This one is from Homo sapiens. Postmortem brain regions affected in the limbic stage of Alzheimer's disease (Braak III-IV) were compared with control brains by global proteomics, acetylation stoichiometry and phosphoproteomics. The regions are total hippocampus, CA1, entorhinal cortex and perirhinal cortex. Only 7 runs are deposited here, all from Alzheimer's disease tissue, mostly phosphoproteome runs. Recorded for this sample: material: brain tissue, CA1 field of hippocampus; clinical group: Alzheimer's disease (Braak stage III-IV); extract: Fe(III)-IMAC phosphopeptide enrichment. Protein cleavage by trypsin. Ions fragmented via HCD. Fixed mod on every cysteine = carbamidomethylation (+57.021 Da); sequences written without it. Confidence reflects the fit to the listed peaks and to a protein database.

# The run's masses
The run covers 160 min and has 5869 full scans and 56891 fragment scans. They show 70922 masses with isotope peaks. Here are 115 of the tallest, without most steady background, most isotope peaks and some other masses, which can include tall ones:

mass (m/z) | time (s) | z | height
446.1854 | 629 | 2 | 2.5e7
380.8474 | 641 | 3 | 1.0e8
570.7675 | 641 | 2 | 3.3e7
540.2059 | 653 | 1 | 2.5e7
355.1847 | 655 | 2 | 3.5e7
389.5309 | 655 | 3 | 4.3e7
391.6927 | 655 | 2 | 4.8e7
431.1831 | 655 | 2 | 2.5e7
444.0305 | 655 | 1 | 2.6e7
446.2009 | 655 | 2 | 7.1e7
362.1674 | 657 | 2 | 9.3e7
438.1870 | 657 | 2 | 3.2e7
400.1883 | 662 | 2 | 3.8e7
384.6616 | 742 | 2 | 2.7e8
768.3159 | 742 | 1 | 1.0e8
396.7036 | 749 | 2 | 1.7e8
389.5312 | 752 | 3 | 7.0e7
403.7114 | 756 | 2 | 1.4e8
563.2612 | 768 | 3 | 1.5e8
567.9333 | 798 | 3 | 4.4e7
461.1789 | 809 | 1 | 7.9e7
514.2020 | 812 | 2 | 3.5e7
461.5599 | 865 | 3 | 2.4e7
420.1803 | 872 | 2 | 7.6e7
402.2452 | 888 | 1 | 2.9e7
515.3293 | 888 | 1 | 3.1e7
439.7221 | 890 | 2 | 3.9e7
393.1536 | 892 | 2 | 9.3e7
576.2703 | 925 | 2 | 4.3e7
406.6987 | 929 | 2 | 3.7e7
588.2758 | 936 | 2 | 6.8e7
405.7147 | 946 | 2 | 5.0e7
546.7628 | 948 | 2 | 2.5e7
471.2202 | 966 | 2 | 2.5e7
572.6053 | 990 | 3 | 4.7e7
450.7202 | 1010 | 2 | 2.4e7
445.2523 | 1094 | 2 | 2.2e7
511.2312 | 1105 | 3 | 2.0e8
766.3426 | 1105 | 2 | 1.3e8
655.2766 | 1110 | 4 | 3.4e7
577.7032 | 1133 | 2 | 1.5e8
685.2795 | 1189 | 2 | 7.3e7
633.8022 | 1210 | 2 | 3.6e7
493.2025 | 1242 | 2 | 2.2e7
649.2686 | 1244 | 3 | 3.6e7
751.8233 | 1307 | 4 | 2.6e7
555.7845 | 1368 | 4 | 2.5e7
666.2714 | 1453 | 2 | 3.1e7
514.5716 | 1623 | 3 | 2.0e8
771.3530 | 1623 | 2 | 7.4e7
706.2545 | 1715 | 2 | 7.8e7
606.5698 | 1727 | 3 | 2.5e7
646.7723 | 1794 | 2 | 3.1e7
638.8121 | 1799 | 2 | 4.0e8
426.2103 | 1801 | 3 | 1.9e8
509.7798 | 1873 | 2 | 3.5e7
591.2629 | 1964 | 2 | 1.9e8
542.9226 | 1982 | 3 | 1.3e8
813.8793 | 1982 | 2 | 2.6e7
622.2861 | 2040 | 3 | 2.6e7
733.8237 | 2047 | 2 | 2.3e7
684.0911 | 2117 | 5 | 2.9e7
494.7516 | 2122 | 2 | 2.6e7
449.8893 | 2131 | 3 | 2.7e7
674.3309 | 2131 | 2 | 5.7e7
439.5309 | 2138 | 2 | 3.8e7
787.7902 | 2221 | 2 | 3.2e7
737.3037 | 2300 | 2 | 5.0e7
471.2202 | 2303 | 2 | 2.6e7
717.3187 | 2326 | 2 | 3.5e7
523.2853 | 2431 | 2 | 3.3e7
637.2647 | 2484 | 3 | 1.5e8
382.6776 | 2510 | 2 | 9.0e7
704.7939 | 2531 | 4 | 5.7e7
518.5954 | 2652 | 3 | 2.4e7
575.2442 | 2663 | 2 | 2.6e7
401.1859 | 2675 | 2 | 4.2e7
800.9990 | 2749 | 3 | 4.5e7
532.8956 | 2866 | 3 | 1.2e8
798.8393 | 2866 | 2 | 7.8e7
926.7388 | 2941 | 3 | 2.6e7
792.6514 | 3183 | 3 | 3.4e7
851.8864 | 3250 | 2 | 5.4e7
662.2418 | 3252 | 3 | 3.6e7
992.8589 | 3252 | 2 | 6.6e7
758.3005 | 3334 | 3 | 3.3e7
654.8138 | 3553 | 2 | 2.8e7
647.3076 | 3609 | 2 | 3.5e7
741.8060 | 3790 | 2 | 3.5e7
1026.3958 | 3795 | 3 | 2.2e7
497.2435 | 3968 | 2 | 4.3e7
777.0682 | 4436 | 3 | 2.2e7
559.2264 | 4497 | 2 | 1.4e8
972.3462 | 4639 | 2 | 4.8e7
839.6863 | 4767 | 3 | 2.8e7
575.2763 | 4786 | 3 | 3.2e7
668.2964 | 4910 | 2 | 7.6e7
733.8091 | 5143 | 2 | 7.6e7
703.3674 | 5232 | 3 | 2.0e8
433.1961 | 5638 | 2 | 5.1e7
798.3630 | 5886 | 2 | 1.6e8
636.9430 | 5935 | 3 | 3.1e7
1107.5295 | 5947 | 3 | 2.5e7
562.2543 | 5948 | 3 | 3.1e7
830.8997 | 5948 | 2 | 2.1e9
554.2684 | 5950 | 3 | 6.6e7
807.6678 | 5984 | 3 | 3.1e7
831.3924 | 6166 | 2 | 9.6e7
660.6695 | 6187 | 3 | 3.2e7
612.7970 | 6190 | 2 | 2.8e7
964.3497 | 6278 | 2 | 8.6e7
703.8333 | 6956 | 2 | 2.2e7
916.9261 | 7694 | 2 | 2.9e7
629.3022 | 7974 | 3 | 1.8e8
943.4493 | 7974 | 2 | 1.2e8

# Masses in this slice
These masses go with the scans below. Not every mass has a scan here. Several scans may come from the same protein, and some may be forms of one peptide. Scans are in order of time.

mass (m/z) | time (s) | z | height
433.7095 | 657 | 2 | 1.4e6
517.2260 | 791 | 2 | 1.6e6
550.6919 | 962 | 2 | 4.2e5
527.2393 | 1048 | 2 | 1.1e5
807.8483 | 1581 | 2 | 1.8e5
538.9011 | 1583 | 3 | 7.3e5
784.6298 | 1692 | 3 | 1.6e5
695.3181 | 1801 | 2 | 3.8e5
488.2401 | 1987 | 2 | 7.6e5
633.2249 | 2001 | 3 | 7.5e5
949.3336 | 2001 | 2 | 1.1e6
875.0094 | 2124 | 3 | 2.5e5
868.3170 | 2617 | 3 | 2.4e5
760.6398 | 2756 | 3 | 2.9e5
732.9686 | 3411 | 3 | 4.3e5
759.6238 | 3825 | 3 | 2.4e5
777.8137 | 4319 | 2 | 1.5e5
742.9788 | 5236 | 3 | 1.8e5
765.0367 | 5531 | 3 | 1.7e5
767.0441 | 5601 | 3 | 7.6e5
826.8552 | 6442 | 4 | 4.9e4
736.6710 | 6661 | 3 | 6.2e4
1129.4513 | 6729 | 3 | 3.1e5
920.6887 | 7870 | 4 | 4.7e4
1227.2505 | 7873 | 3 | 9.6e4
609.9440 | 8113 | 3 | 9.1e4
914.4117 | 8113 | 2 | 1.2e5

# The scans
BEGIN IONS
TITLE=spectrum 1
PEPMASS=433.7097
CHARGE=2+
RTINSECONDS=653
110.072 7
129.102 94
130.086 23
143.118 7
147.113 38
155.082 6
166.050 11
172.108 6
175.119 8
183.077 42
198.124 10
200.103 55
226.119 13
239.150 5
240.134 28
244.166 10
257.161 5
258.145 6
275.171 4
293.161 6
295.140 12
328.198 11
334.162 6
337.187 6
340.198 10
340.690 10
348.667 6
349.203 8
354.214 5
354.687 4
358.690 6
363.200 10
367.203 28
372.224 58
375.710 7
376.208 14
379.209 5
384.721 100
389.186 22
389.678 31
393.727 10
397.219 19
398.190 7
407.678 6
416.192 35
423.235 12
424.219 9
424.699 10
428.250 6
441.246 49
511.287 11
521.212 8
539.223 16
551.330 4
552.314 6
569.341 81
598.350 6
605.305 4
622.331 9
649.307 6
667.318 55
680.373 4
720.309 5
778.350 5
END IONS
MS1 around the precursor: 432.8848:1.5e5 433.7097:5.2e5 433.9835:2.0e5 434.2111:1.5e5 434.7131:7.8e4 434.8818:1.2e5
Interpreted peaks: 129.102 (y1-H2O) | 130.086 (y1-NH3) | 147.113 (y1) | 172.108 (a2) | 183.077 (b2-NH3) | 198.124 (int. PQ-CO) | 200.103 (b2) | 226.119 (int. PQ) | 257.161 (y2-H2O) | 258.145 (y2-NH3) | 275.171 (y2) | 328.198 (b3) | 334.162 (y5^2) | 349.203 (y6-H3PO4^2) | 354.214 (y3-H2O) | 372.224 (y3) | 384.721 (precursor-H3PO4^2) | 389.186 (y6-H2O^2) | 389.678 (y6-NH3^2) | 397.219 (b4-H3PO4) | 398.190 (y6^2) | 441.246 (y4-H3PO4) | 521.212 (y4-H2O) | 539.223 (y4) | 569.341 (y5-H3PO4) | 622.331 (b6-H3PO4) | 649.307 (y5-H2O) | 667.318 (y5) | 720.309 (b6) | 778.350 (y6-NH3)
Best hit: AQKS[Phospho]PQK 99%
From: Band 4.1-like protein 1 (EPB41L1, Q9H4G0)

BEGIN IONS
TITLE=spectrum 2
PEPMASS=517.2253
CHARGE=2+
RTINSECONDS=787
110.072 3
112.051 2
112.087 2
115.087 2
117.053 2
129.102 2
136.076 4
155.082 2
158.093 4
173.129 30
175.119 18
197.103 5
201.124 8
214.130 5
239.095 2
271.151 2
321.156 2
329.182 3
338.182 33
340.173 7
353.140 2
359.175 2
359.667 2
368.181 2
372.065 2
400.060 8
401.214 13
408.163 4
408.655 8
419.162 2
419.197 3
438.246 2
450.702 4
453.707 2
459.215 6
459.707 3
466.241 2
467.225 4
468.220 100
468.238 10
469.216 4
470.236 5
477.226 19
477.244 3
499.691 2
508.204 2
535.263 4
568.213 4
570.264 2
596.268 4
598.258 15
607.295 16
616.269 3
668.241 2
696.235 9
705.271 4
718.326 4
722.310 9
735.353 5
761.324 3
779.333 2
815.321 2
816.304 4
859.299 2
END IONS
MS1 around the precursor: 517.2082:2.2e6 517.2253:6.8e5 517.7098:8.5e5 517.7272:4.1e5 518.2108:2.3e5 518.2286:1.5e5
Interpreted peaks: 110.072 (imm(H)) | 112.087 (imm(R-NH3)) | 158.093 (y1-NH3) | 173.129 (a2) | 175.119 (y1) | 201.124 (b2) | 329.182 (b3) | 353.140 (y5^2) | 368.181 (y6-H3PO4^2) | 401.214 (y3) | 408.163 (y6-H2O^2) | 408.655 (y6-NH3^2) | 438.246 (a4) | 466.241 (b4) | 468.238 (precursor-H3PO4^2) | 470.236 (y4-H3PO4) | 535.263 (b5-H3PO4) | 568.213 (y4) | 607.295 (y5-H3PO4) | 705.271 (y5) | 735.353 (y6-H3PO4) | 815.321 (y6-H2O) | 816.304 (y6-NH3)
Best hit: SIQHS[Phospho]PER 99%
From: Bcl-2-associated transcription factor 1 (BCLAF1, Q9NYF8)

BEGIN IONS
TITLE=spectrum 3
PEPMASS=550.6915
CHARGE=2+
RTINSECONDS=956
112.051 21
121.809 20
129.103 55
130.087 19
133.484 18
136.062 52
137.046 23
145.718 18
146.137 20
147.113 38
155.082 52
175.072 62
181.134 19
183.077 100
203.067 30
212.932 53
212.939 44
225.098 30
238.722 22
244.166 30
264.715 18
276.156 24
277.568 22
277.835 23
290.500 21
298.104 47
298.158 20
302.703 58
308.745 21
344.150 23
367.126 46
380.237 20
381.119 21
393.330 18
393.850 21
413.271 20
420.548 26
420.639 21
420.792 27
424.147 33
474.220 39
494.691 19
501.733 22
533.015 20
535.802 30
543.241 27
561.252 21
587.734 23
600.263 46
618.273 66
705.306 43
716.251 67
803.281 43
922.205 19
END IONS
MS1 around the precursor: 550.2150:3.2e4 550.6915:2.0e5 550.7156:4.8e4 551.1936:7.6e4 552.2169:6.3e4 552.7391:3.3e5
Interpreted peaks: 129.103 (y1-H2O) | 130.087 (y1-NH3) | 147.113 (y1) | 155.082 (a2) | 183.077 (b2) | 276.156 (y2) | 298.104 (b3) | 367.126 (b4-H2O) | 424.147 (b5-H2O) | 474.220 (y4-H3PO4) | 561.252 (y5-H3PO4) | 618.273 (y6-H3PO4) | 705.306 (y7-H3PO4) | 716.251 (y6) | 803.281 (y7)
Best hit: [Gln->pyro-Glu]-QADSGSS[Phospho]EEK 95%; alternatively [Gln->pyro-Glu]-QADSGS[Phospho]SEEK 5%
Positional isomers that this scan does not fully resolve.
From: Osteopontin (SPP1, P10451)

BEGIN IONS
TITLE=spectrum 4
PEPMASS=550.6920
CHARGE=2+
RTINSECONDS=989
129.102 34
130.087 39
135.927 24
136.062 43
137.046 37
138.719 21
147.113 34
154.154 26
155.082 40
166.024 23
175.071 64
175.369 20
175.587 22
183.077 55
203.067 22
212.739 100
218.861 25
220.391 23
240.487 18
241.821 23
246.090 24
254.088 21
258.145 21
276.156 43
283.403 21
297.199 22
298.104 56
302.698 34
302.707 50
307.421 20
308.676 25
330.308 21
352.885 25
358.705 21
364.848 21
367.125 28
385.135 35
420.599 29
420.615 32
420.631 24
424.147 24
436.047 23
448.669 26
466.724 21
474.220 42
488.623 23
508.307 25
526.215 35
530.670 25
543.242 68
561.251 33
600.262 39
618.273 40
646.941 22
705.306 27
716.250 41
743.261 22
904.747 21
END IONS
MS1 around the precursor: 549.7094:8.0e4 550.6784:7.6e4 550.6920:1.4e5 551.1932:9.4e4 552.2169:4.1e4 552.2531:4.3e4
Same precursor as scan 3. Shared peaks include that scan's b2, b3, y1, y2 and y6.
Interpreted peaks: 129.102 (y1-H2O) | 130.087 (y1-NH3) | 147.113 (y1) | 155.082 (a2) | 183.077 (b2) | 258.145 (y2-H2O) | 276.156 (y2) | 298.104 (b3) | 367.125 (b4-H2O) | 385.135 (b4) | 424.147 (b5-H2O) | 474.220 (y4-H3PO4) | 561.251 (y5-H3PO4) | 618.273 (y6-H3PO4) | 705.306 (y7-H3PO4) | 716.250 (y6)
Best hit: [Gln->pyro-Glu]-QADSGSS[Phospho]EEK 90%; alternatively [Gln->pyro-Glu]-QADSGS[Phospho]SEEK 5%
Positional isomers that this scan does not fully resolve.
From: Osteopontin (SPP1, P10451)

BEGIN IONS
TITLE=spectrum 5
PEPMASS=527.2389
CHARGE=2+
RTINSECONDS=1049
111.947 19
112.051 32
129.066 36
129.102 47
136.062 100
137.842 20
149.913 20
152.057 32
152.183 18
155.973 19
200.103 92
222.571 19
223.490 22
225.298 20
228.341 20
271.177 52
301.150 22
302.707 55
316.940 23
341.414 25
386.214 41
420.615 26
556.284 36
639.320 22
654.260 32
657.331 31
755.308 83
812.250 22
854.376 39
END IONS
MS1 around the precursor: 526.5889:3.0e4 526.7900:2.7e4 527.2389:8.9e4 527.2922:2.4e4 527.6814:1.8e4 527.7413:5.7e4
Interpreted peaks: 129.066 (b2) | 200.103 (b3) | 386.214 (y3) | 556.284 (y5-H3PO4) | 654.260 (y5) | 657.331 (y6-H3PO4) | 755.308 (y6) | 854.376 (y7)
Best hit: AGAVTST[Phospho]PNR 65%; alternatively AGAVTS[Phospho]TPNR 35%
Positional isomers that this scan does not fully resolve.
From: Protein phosphatase 1H (PPM1H, Q9ULR3)

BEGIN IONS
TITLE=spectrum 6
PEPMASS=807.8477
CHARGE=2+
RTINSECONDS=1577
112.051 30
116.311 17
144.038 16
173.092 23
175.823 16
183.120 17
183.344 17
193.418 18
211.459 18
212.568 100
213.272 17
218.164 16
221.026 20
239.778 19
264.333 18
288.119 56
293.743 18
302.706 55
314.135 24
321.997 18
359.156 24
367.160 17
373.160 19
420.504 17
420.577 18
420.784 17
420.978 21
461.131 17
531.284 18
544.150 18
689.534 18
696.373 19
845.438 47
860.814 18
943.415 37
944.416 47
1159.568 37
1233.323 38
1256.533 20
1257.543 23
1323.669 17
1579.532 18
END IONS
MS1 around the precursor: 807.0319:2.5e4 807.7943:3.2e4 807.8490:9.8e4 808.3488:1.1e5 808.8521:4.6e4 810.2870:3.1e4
Interpreted peaks: 173.092 (b2) | 288.119 (b3) | 359.156 (b4) | 845.438 (y8-H3PO4) | 943.415 (y8) | 1256.533 (y11) | 1257.543 (y11 13C)
Best hit: TADAPSEPAAS[Phospho]PHQR 90%
From: Protein FAM171A1 (FAM171A1, Q5VUB5)

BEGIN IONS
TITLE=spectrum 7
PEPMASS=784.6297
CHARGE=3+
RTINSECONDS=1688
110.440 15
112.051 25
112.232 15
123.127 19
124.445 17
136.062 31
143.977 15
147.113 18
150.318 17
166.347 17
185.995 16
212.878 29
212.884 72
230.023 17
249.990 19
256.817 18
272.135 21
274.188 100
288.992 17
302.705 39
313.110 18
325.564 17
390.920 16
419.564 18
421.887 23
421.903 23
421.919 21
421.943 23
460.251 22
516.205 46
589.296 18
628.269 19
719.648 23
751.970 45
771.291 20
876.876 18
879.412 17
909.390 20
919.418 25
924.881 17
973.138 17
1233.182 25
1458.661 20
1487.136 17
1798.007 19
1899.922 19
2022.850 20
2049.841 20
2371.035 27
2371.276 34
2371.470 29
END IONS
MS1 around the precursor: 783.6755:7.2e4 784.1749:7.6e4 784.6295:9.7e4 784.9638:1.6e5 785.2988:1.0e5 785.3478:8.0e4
Interpreted peaks: 272.135 (b2) | 274.188 (y2) | 460.251 (y4) | 516.205 (b4) | 589.296 (y5) | 751.970 (precursor-H3PO4^3) | 771.291 (b7-H3PO4)
Best hit: RDEDGES[Phospho]GGQRS[Phospho]EAEEGEVR 90%
From: Band 4.1-like protein 1 (EPB41L1, Q9H4G0)

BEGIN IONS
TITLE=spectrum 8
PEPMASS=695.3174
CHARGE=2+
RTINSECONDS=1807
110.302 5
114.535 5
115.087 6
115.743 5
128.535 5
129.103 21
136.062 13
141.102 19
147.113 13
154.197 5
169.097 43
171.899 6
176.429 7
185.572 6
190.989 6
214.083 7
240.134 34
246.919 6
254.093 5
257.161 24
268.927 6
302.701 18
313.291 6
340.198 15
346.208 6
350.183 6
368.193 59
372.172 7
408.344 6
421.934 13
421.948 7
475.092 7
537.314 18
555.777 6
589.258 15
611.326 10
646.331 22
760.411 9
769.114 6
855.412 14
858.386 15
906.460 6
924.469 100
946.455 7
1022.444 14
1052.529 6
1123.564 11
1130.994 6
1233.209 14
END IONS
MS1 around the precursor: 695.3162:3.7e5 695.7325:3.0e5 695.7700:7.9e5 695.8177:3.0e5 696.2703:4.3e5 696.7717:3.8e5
Interpreted peaks: 129.103 (y1-H2O) | 141.102 (a2) | 147.113 (y1) | 169.097 (b2) | 240.134 (b3) | 257.161 (y2-H2O) | 340.198 (a4) | 346.208 (y3) | 350.183 (b4-H2O) | 368.193 (b4) | 611.326 (y5) | 646.331 (precursor-H3PO4^2) | 924.469 (y8-H3PO4) | 946.455 (b9-H3PO4) | 1022.444 (y8) | 1052.529 (y9-H3PO4) | 1123.564 (y10-H3PO4)
Best hit: PAAQPS[Phospho]FHQAQK 99%
From: BAG family molecular chaperone regulator 3 (BAG3, O95817)

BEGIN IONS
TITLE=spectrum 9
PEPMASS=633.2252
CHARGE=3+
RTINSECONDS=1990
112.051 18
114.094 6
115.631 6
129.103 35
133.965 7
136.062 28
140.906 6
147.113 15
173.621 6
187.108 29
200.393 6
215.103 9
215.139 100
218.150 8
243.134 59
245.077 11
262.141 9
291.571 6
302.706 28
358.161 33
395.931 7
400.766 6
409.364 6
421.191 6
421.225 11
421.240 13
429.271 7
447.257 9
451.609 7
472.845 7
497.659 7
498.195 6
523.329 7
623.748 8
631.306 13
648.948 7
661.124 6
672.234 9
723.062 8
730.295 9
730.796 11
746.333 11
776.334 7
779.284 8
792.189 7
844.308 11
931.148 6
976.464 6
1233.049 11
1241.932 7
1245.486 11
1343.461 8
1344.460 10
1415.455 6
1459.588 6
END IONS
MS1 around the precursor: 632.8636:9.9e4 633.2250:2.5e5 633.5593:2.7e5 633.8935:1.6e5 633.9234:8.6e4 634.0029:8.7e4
Interpreted peaks: 129.103 (y1-H2O) | 147.113 (y1) | 187.108 (y3-NH3^2) | 215.103 (int. DV) | 215.139 (a2) | 243.134 (b2) | 245.077 (int. ED) | 262.141 (y2) | 358.161 (b3) | 447.257 (y4) | 631.306 (y6-H3PO4) | 672.234 (y12-H3PO4^2) | 746.333 (y7-H3PO4) | 779.284 (y14-H3PO4^2) | 844.308 (y7) | 1343.461 (y12-H3PO4) | 1344.460 (y12-H3PO4 13C)
Best hit: IEDVGS[Phospho]DEEDDS[Phospho]GKDK 99%
From: Heat shock protein HSP 90-beta (HSP90AB1, P08238) (or a close relative)

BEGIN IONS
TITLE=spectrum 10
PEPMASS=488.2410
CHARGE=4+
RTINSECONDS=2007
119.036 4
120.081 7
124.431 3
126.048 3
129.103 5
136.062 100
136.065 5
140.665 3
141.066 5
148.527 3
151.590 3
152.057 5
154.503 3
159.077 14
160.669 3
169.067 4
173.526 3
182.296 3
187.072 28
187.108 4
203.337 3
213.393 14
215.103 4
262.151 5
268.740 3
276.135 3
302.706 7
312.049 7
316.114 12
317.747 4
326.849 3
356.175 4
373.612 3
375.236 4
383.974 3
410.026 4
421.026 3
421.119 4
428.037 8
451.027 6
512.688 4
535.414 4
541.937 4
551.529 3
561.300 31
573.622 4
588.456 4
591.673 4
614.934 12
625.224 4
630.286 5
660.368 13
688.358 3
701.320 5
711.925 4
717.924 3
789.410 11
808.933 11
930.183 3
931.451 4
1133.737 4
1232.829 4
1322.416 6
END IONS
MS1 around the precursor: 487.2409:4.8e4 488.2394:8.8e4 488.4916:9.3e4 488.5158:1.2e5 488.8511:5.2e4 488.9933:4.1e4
Interpreted peaks: no ion series assigned
Best hit: no confident match
Part of the spectrum fits: GEEVGELSR, 2+, precursor 488.24. Ions: 187.072 (b2) | 262.151 (y2) | 316.114 (b3) | 375.236 (y3) | 561.300 (y5) | 660.368 (y6) | 789.410 (y7)

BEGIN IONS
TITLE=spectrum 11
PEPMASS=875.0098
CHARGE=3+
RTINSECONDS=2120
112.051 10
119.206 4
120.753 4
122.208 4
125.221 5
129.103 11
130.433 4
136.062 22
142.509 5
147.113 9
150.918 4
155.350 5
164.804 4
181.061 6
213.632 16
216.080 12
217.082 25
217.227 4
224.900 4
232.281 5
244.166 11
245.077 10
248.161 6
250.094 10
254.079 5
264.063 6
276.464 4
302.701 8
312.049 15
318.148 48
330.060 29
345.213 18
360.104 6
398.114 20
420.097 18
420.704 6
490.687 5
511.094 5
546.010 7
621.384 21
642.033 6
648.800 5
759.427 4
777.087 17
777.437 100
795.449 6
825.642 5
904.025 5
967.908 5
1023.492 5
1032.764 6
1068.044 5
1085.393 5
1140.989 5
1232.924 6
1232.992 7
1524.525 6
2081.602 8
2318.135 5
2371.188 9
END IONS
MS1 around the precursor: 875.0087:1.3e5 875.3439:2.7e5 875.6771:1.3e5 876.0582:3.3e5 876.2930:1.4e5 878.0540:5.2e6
Interpreted peaks: 129.103 (y1-H2O) | 147.113 (y1) | 217.082 (a2) | 245.077 (b2) | 248.161 (y2) | 345.213 (y3) | 360.104 (b3) | 648.800 (y11^2) | 1140.989 (y21-H3PO4^2)
Best hit: DEDGES[Phospho]GGQRSEAEEGEVRT[Phospho]PTK 50%; alternatively DEDGESGGQRS[Phospho]EAEEGEVRT[Phospho]PTK 35%
Positional isomers that this scan does not fully resolve.
From: Band 4.1-like protein 1 (EPB41L1, Q9H4G0)

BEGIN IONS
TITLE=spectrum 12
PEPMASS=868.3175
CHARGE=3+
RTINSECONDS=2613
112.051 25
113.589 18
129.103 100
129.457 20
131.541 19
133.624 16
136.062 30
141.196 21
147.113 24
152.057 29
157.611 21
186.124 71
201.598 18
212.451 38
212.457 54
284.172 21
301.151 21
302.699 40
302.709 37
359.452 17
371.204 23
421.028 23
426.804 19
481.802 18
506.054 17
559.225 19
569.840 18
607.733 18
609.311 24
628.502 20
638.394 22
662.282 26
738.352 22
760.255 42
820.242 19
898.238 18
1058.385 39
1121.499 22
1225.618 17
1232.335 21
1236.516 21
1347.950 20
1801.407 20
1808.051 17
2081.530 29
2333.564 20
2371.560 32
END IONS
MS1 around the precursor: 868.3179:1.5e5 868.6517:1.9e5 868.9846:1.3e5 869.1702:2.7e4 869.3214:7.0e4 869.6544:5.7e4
Interpreted peaks: 129.103 (y1-H2O) | 147.113 (y1) | 186.124 (b2) | 284.172 (y2) | 301.151 (b3) | 371.204 (y3) | 609.311 (y5) | 662.282 (b6-H3PO4) | 738.352 (y6) | 760.255 (b6) | 1058.385 (b9-H3PO4) | 1121.499 (y10-H3PO4) | 1236.516 (y11-H3PO4)
Best hit: GKDS[Phospho]YETS[Phospho]QLDDQS[Phospho]AETHSHK 70%; alternatively GKDS[Phospho]YET[Phospho]SQLDDQS[Phospho]AETHSHK 20%
Positional isomers that this scan does not fully resolve.
From: Osteopontin (SPP1, P10451)

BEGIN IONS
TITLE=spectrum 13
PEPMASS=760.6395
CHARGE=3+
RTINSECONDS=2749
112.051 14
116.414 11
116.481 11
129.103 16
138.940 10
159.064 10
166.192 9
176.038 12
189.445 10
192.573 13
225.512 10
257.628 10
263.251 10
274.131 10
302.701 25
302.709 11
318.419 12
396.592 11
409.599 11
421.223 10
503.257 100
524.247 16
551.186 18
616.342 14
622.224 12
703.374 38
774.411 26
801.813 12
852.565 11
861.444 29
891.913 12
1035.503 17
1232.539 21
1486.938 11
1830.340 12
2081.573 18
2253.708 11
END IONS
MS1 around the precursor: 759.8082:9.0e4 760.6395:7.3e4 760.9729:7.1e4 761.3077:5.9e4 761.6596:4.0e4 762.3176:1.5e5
Interpreted peaks: 503.257 (y5) | 524.247 (b6-H3PO4) | 551.186 (b5) | 616.342 (y6) | 622.224 (b6) | 703.374 (y7) | 774.411 (y8) | 861.444 (y9) | 1035.503 (y11)
Best hit: SQS[Phospho]PAASDCSSSSSSASLPSSGR 65%; alternatively S[Phospho]QSPAASDCSSSSSSASLPSSGR 25%
Positional isomers that this scan does not fully resolve.
From: BAG family molecular chaperone regulator 3 (BAG3, O95817)

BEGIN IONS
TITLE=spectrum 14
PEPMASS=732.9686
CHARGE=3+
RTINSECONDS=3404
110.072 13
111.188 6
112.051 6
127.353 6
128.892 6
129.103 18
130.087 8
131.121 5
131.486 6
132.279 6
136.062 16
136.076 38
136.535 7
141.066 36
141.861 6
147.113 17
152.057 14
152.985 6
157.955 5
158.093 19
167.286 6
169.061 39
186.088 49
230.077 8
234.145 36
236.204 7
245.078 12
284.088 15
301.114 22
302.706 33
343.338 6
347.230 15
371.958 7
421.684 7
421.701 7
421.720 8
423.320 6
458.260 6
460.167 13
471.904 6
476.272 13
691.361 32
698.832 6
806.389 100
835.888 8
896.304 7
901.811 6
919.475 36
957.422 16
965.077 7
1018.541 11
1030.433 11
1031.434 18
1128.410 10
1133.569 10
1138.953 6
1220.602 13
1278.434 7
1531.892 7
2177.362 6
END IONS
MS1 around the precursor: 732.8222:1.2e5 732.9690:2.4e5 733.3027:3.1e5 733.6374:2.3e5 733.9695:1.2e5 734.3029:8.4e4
Interpreted peaks: 110.072 (imm(H)) | 129.103 (y1-H2O) | 130.087 (y1-NH3) | 147.113 (y1) | 158.093 (a2) | 169.061 (b2-NH3) | 186.088 (b2) | 230.077 (int. ND) | 234.145 (y2) | 245.078 (int. DE) | 284.088 (b3-NH3) | 301.114 (b3) | 347.230 (y3) | 458.260 (y4-H2O) | 460.167 (int. DSQE) | 476.272 (y4) | 691.361 (y6) | 806.389 (y7) | 919.475 (y8) | 957.422 (y17-H3PO4^2) | 1018.541 (y9) | 1133.569 (y10) | 1220.602 (y11) | 1278.434 (b11)
Best hit: ANDES[Phospho]NEHSDVIDSQELSK 95%
From: Osteopontin (SPP1, P10451)

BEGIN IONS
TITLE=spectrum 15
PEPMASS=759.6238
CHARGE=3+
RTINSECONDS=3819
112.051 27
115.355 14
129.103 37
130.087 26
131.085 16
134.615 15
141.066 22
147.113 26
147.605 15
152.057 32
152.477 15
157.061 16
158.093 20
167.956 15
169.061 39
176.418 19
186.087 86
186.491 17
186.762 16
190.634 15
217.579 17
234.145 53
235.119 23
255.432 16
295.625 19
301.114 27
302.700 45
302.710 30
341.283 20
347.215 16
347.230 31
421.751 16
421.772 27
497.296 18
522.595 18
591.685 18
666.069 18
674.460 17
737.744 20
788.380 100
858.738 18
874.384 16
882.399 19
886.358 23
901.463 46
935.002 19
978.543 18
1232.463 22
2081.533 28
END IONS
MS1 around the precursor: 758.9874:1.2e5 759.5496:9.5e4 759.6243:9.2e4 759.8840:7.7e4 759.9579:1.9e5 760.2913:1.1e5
Against scan 14, the neutral mass is about 79.97 Da heavier. Recurring here: scan 14's b2, b3, y1, y2 and y3. Shifted by that mass: that scan's y7 to 886.358.
Interpreted peaks: 129.103 (y1-H2O) | 130.087 (y1-NH3) | 147.113 (y1) | 158.093 (a2) | 169.061 (b2-NH3) | 186.087 (b2) | 234.145 (y2) | 301.114 (b3) | 347.230 (y3) | 788.380 (y7-H3PO4) | 886.358 (y7) | 901.463 (y8-H3PO4)
Best hit: ANDESNEHS[Phospho]DVIDS[Phospho]QELSK 55%; alternatively ANDES[Phospho]NEHSDVIDS[Phospho]QELSK 35%
Positional isomers that this scan does not fully resolve.
From: Osteopontin (SPP1, P10451)

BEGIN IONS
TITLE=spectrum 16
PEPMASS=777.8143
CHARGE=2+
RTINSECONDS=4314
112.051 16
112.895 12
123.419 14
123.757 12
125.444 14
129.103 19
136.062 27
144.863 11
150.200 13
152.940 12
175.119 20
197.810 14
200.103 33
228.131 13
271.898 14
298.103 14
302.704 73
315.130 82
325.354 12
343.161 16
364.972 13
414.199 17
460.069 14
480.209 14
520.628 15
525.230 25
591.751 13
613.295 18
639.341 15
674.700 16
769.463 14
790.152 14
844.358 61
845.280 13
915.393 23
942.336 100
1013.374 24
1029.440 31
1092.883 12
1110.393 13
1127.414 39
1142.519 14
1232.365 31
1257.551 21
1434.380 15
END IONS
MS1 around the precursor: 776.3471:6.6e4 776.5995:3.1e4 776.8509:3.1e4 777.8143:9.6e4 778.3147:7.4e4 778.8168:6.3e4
Interpreted peaks: 175.119 (y1) | 200.103 (b2) | 298.103 (b3-NH3) | 315.130 (b3) | 343.161 (int. DLN) | 414.199 (int. DLNA) | 525.230 (b5-NH3) | 613.295 (b6) | 844.358 (y7-H3PO4) | 845.280 (y6) | 915.393 (y8-H3PO4) | 942.336 (y7) | 1013.374 (y8) | 1029.440 (y9-H3PO4) | 1110.393 (y9-NH3) | 1127.414 (y9) | 1142.519 (y10-H3PO4) | 1257.551 (y11-H3PO4)
Best hit: AQDLNAPSDWDS[Phospho]R 60%; alternatively AQDLNAPS[Phospho]DWDSR 40%
Positional isomers that this scan does not fully resolve.
From: Osteopontin (SPP1, P10451)

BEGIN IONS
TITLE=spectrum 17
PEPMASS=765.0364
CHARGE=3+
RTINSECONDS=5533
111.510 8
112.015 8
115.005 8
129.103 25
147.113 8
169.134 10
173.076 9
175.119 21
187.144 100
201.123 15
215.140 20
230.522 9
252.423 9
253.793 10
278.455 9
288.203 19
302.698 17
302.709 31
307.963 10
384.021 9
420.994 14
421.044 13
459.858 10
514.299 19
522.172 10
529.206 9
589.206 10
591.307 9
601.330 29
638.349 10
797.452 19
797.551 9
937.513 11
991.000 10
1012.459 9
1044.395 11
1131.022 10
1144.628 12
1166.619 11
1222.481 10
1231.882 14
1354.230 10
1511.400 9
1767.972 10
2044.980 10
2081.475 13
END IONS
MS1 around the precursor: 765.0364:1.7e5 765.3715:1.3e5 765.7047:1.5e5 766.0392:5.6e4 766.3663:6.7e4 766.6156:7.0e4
Interpreted peaks: 175.119 (y1) | 187.144 (a2) | 215.140 (b2) | 288.203 (y2) | 514.299 (y4) | 601.330 (y5) | 797.452 (y7) | 937.513 (y9-H3PO4) | 991.000 (y18-H3PO4^2)
Best hit: TLSDVEDQKELAS[Phospho]PVSPELR 90%
From: E3 ubiquitin-protein ligase UBR4 (UBR4, Q5T4S7)

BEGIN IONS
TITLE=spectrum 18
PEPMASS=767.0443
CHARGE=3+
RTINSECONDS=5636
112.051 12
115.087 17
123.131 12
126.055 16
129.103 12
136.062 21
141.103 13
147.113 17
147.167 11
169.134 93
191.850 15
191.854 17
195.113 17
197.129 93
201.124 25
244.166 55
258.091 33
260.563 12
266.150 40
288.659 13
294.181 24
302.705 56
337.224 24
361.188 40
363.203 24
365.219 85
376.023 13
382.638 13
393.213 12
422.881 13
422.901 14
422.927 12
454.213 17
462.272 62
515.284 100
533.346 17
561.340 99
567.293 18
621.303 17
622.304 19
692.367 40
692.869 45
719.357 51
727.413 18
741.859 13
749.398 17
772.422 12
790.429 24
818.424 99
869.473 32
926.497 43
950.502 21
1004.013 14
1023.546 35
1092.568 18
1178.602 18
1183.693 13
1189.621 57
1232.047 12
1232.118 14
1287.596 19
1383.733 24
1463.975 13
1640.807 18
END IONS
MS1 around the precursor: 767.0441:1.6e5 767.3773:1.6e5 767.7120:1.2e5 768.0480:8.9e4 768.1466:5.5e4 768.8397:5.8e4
Interpreted peaks: 129.103 (y1-H2O) | 147.113 (y1) | 169.134 (a2) | 195.113 (int. PP) | 197.129 (b2) | 244.166 (y2) | 258.091 (int. PC) | 266.150 (int. PPA) | 294.181 (b3) | 337.224 (a4) | 363.203 (int. PPAP) | 365.219 (b4) | 454.213 (int. PVPC) | 462.272 (b5) | 515.284 (y5) | 533.346 (a6) | 561.340 (b6) | 622.304 (int. PAPVPC) | 692.367 (y15-H3PO4^2) | 692.869 (y15-H3PO4^2 13C) | 772.422 (y8) | 790.429 (a8) | 818.424 (b8) | 869.473 (y9) | 926.497 (y10) | 1023.546 (y11) | 1092.568 (y12-H3PO4) | 1178.602 (b12-H3PO4) | 1189.621 (y13-H3PO4) | 1287.596 (y13) | 1383.733 (y15-H3PO4) | 1640.807 (y17-H3PO4)
Best hit: VPPAPVPCPPPS[Phospho]PGPSAVPSSPK 99%
From: BAG family molecular chaperone regulator 3 (BAG3, O95817)

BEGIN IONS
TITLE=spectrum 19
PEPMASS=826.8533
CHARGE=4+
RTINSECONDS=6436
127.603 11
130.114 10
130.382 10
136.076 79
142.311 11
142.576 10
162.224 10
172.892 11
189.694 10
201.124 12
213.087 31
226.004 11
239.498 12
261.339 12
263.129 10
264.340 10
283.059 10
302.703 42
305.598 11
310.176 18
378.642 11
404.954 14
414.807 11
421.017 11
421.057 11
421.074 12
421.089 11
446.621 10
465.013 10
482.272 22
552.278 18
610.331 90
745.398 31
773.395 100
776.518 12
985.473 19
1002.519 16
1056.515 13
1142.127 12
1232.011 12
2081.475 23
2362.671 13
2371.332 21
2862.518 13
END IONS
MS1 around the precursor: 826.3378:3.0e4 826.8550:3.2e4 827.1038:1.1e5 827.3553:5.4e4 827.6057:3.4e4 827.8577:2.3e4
Interpreted peaks: 136.076 (imm(Y)) | 213.087 (int. PD) | 310.176 (y2) | 482.272 (b4) | 552.278 (y5) | 610.331 (b5) | 745.398 (a6) | 773.395 (b6) | 985.473 (b8) | 1056.515 (b9)
Best hit: RPDIQYPDATDEDITSHMES[Phospho]EELNGAYK 40%; alternatively RPDIQYPDATDEDITS[Phospho]HMESEELNGAYK 25%; alternatively RPDIQYPDATDEDIT[Phospho]SHMESEELNGAYK 15%; alternatively RPDIQYPDAT[Phospho]DEDITSHMESEELNGAYK 10%
Positional isomers that this scan does not fully resolve.
From: Osteopontin (SPP1, P10451)

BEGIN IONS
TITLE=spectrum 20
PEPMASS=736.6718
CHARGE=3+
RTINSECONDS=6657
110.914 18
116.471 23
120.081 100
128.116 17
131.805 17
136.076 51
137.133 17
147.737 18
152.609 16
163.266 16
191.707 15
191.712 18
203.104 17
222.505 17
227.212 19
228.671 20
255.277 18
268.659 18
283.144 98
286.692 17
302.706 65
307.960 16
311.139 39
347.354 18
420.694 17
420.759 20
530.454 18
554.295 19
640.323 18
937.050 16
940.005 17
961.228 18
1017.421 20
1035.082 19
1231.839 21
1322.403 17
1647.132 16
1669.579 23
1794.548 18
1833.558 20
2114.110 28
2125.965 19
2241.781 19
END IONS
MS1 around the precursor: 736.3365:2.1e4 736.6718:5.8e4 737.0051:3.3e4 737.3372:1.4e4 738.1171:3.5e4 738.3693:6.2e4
Interpreted peaks: no ion series assigned
Best hit: none found

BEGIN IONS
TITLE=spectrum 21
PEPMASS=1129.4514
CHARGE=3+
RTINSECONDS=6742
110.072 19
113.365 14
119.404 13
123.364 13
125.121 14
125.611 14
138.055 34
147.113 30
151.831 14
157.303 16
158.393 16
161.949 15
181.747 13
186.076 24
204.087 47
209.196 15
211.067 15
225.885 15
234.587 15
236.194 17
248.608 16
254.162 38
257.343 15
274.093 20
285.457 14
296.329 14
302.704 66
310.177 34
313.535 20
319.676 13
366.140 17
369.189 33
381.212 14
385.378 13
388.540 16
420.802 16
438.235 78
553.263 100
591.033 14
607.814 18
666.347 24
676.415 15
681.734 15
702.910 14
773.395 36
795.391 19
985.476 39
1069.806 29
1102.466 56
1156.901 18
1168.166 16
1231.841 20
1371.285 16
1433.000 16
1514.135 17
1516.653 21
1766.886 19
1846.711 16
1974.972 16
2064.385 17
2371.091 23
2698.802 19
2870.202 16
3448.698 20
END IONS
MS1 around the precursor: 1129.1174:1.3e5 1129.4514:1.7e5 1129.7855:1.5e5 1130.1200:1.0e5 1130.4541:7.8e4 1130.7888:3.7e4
Interpreted peaks: 110.072 (imm(H)) | 147.113 (y1) | 254.162 (b2) | 310.177 (y2) | 369.189 (b3) | 381.212 (y3) | 438.235 (y4) | 553.263 (y5) | 666.347 (y6) | 773.395 (b6) | 795.391 (y7) | 985.476 (b8) | 1516.653 (b13)
Best hit: RPDIQYPDATDEDIT[Phospho]S[Phospho]HMESEELN[Deamidated]GAYK at M+1 90%
From: Osteopontin (SPP1, P10451)

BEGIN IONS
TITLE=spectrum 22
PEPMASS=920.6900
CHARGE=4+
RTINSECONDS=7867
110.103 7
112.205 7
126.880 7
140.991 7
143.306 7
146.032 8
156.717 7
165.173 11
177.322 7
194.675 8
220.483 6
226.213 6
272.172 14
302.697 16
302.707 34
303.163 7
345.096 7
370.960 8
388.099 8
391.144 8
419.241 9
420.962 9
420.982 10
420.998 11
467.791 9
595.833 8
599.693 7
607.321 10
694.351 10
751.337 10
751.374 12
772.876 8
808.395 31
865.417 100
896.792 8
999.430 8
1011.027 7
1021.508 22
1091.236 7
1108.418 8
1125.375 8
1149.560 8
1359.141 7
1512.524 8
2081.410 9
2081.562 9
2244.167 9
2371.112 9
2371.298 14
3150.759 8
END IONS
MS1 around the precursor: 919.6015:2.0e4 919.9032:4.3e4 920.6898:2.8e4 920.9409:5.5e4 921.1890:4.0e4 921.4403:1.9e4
Interpreted peaks: 272.172 (y2) | 419.241 (y3) | 607.321 (y5) | 694.351 (y6) | 751.374 (y7) | 808.395 (y8) | 865.417 (y9) | 999.430 (b10) | 1021.508 (y11) | 1149.560 (y13)
Best hit: AGLGHIS[Phospho]PEGPLSLSEGPSVGPEGGPAGAGVGGGSSTFPR 90%
From: Disks large-associated protein 3 (DLGAP3, O95886)

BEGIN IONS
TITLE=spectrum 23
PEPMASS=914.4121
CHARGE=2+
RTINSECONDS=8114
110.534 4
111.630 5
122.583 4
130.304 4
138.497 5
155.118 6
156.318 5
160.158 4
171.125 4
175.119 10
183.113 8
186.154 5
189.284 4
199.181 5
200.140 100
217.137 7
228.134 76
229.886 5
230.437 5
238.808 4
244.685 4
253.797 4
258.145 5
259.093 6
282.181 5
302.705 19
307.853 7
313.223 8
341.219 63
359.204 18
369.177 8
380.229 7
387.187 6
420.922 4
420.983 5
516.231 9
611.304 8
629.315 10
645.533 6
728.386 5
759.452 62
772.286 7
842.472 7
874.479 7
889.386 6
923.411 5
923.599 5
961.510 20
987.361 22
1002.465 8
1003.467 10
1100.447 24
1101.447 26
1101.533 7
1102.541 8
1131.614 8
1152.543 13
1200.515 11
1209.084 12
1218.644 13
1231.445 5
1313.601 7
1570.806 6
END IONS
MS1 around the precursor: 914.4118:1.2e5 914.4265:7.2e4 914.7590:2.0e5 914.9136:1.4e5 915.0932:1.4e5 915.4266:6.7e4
Interpreted peaks: 175.119 (y1) | 258.145 (b3) | 359.204 (y3) | 369.177 (b4-H2O) | 387.187 (b4) | 516.231 (b5) | 611.304 (b6-H2O) | 629.315 (b6) | 728.386 (b7) | 889.386 (y8-H3PO4) | 987.361 (y8) | 1002.465 (y9-H3PO4) | 1100.447 (y9) | 1101.447 (y9 13C) | 1101.533 (y10-H3PO4) | 1102.541 (y10-H3PO4 13C)
Best hit: SGLEELVLSEMNS[Phospho]PSR 85%; alternatively SGLEELVLS[Phospho]EMNSPSR 10%
Positional isomers that this scan does not fully resolve.
From: GRIP1-associated protein 1 (GRIPAP1, Q4V328)

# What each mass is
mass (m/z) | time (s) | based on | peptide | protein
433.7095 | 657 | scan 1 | AQKS[Phospho]PQK | EPB41L1
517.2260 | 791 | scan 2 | SIQHS[Phospho]PER | BCLAF1
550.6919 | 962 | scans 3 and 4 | [Gln->pyro-Glu]-QADSGSS[Phospho]EEK (site uncertain) | SPP1
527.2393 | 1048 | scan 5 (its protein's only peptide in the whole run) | AGAVTST[Phospho]PNR (site uncertain) | PPM1H (rests on one peptide)
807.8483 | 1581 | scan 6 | TADAPSEPAAS[Phospho]PHQR | FAM171A1
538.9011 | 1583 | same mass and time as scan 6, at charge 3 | TADAPSEPAAS[Phospho]PHQR | FAM171A1
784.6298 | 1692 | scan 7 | RDEDGES[Phospho]GGQRS[Phospho]EAEEGEVR | EPB41L1
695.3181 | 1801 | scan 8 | PAAQPS[Phospho]FHQAQK | BAG3
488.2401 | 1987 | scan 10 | unknown | -
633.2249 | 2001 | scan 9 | IEDVGS[Phospho]DEEDDS[Phospho]GKDK | HSP90AB1 (or a close relative)
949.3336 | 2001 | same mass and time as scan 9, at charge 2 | IEDVGS[Phospho]DEEDDS[Phospho]GKDK | HSP90AB1 (or a close relative)
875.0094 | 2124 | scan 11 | DEDGES[Phospho]GGQRSEAEEGEVRT[Phospho]PTK (site uncertain) | EPB41L1
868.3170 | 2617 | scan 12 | GKDS[Phospho]YETS[Phospho]QLDDQS[Phospho]AETHSHK (site uncertain) | SPP1
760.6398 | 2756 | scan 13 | SQS[Phospho]PAASDCSSSSSSASLPSSGR (site uncertain) | BAG3
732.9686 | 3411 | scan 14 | ANDES[Phospho]NEHSDVIDSQELSK | SPP1
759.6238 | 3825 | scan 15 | ANDESNEHS[Phospho]DVIDS[Phospho]QELSK (site uncertain) | SPP1
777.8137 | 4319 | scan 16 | AQDLNAPSDWDS[Phospho]R (site uncertain) | SPP1
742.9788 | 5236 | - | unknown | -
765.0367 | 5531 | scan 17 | TLSDVEDQKELAS[Phospho]PVSPELR | UBR4
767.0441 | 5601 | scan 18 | VPPAPVPCPPPS[Phospho]PGPSAVPSSPK | BAG3
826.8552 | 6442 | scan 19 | RPDIQYPDATDEDITSHMES[Phospho]EELNGAYK (site uncertain) | SPP1
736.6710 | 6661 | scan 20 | unknown | -
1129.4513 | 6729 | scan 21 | RPDIQYPDATDEDIT[Phospho]S[Phospho]HMESEELN[Deamidated]GAYK at M+1 | SPP1
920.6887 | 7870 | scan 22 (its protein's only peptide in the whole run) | AGLGHIS[Phospho]PEGPLSLSEGPSVGPEGGPAGAGVGGGSSTFPR | DLGAP3 (rests on one peptide)
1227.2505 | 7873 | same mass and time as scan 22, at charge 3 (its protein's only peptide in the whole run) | AGLGHIS[Phospho]PEGPLSLSEGPSVGPEGGPAGAGVGGGSSTFPR | DLGAP3 (rests on one peptide)
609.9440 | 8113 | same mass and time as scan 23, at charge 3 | SGLEELVLSEMNS[Phospho]PSR (site uncertain) | GRIPAP1
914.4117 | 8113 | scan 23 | SGLEELVLSEMNS[Phospho]PSR (site uncertain) | GRIPAP1

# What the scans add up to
- Scans 1, 7 and 11: 3 peptides of Band 4.1-like protein 1 (EPB41L1, Q9H4G0). These scans cover residues 83-89 and 455-478 of its 881 residues.
- Scans 3, 4, 12, 14, 15, 16, 19 and 21: 5 peptides of Osteopontin (SPP1, P10451). These scans cover residues 21-30, 176-203, 208-241 and 250-268 of its 314 residues.
- Scans 8, 13 and 18: 3 peptides of BAG family molecular chaperone regulator 3 (BAG3, O95817). These scans cover residues 171-193, 219-230 and 366-388 of its 575 residues.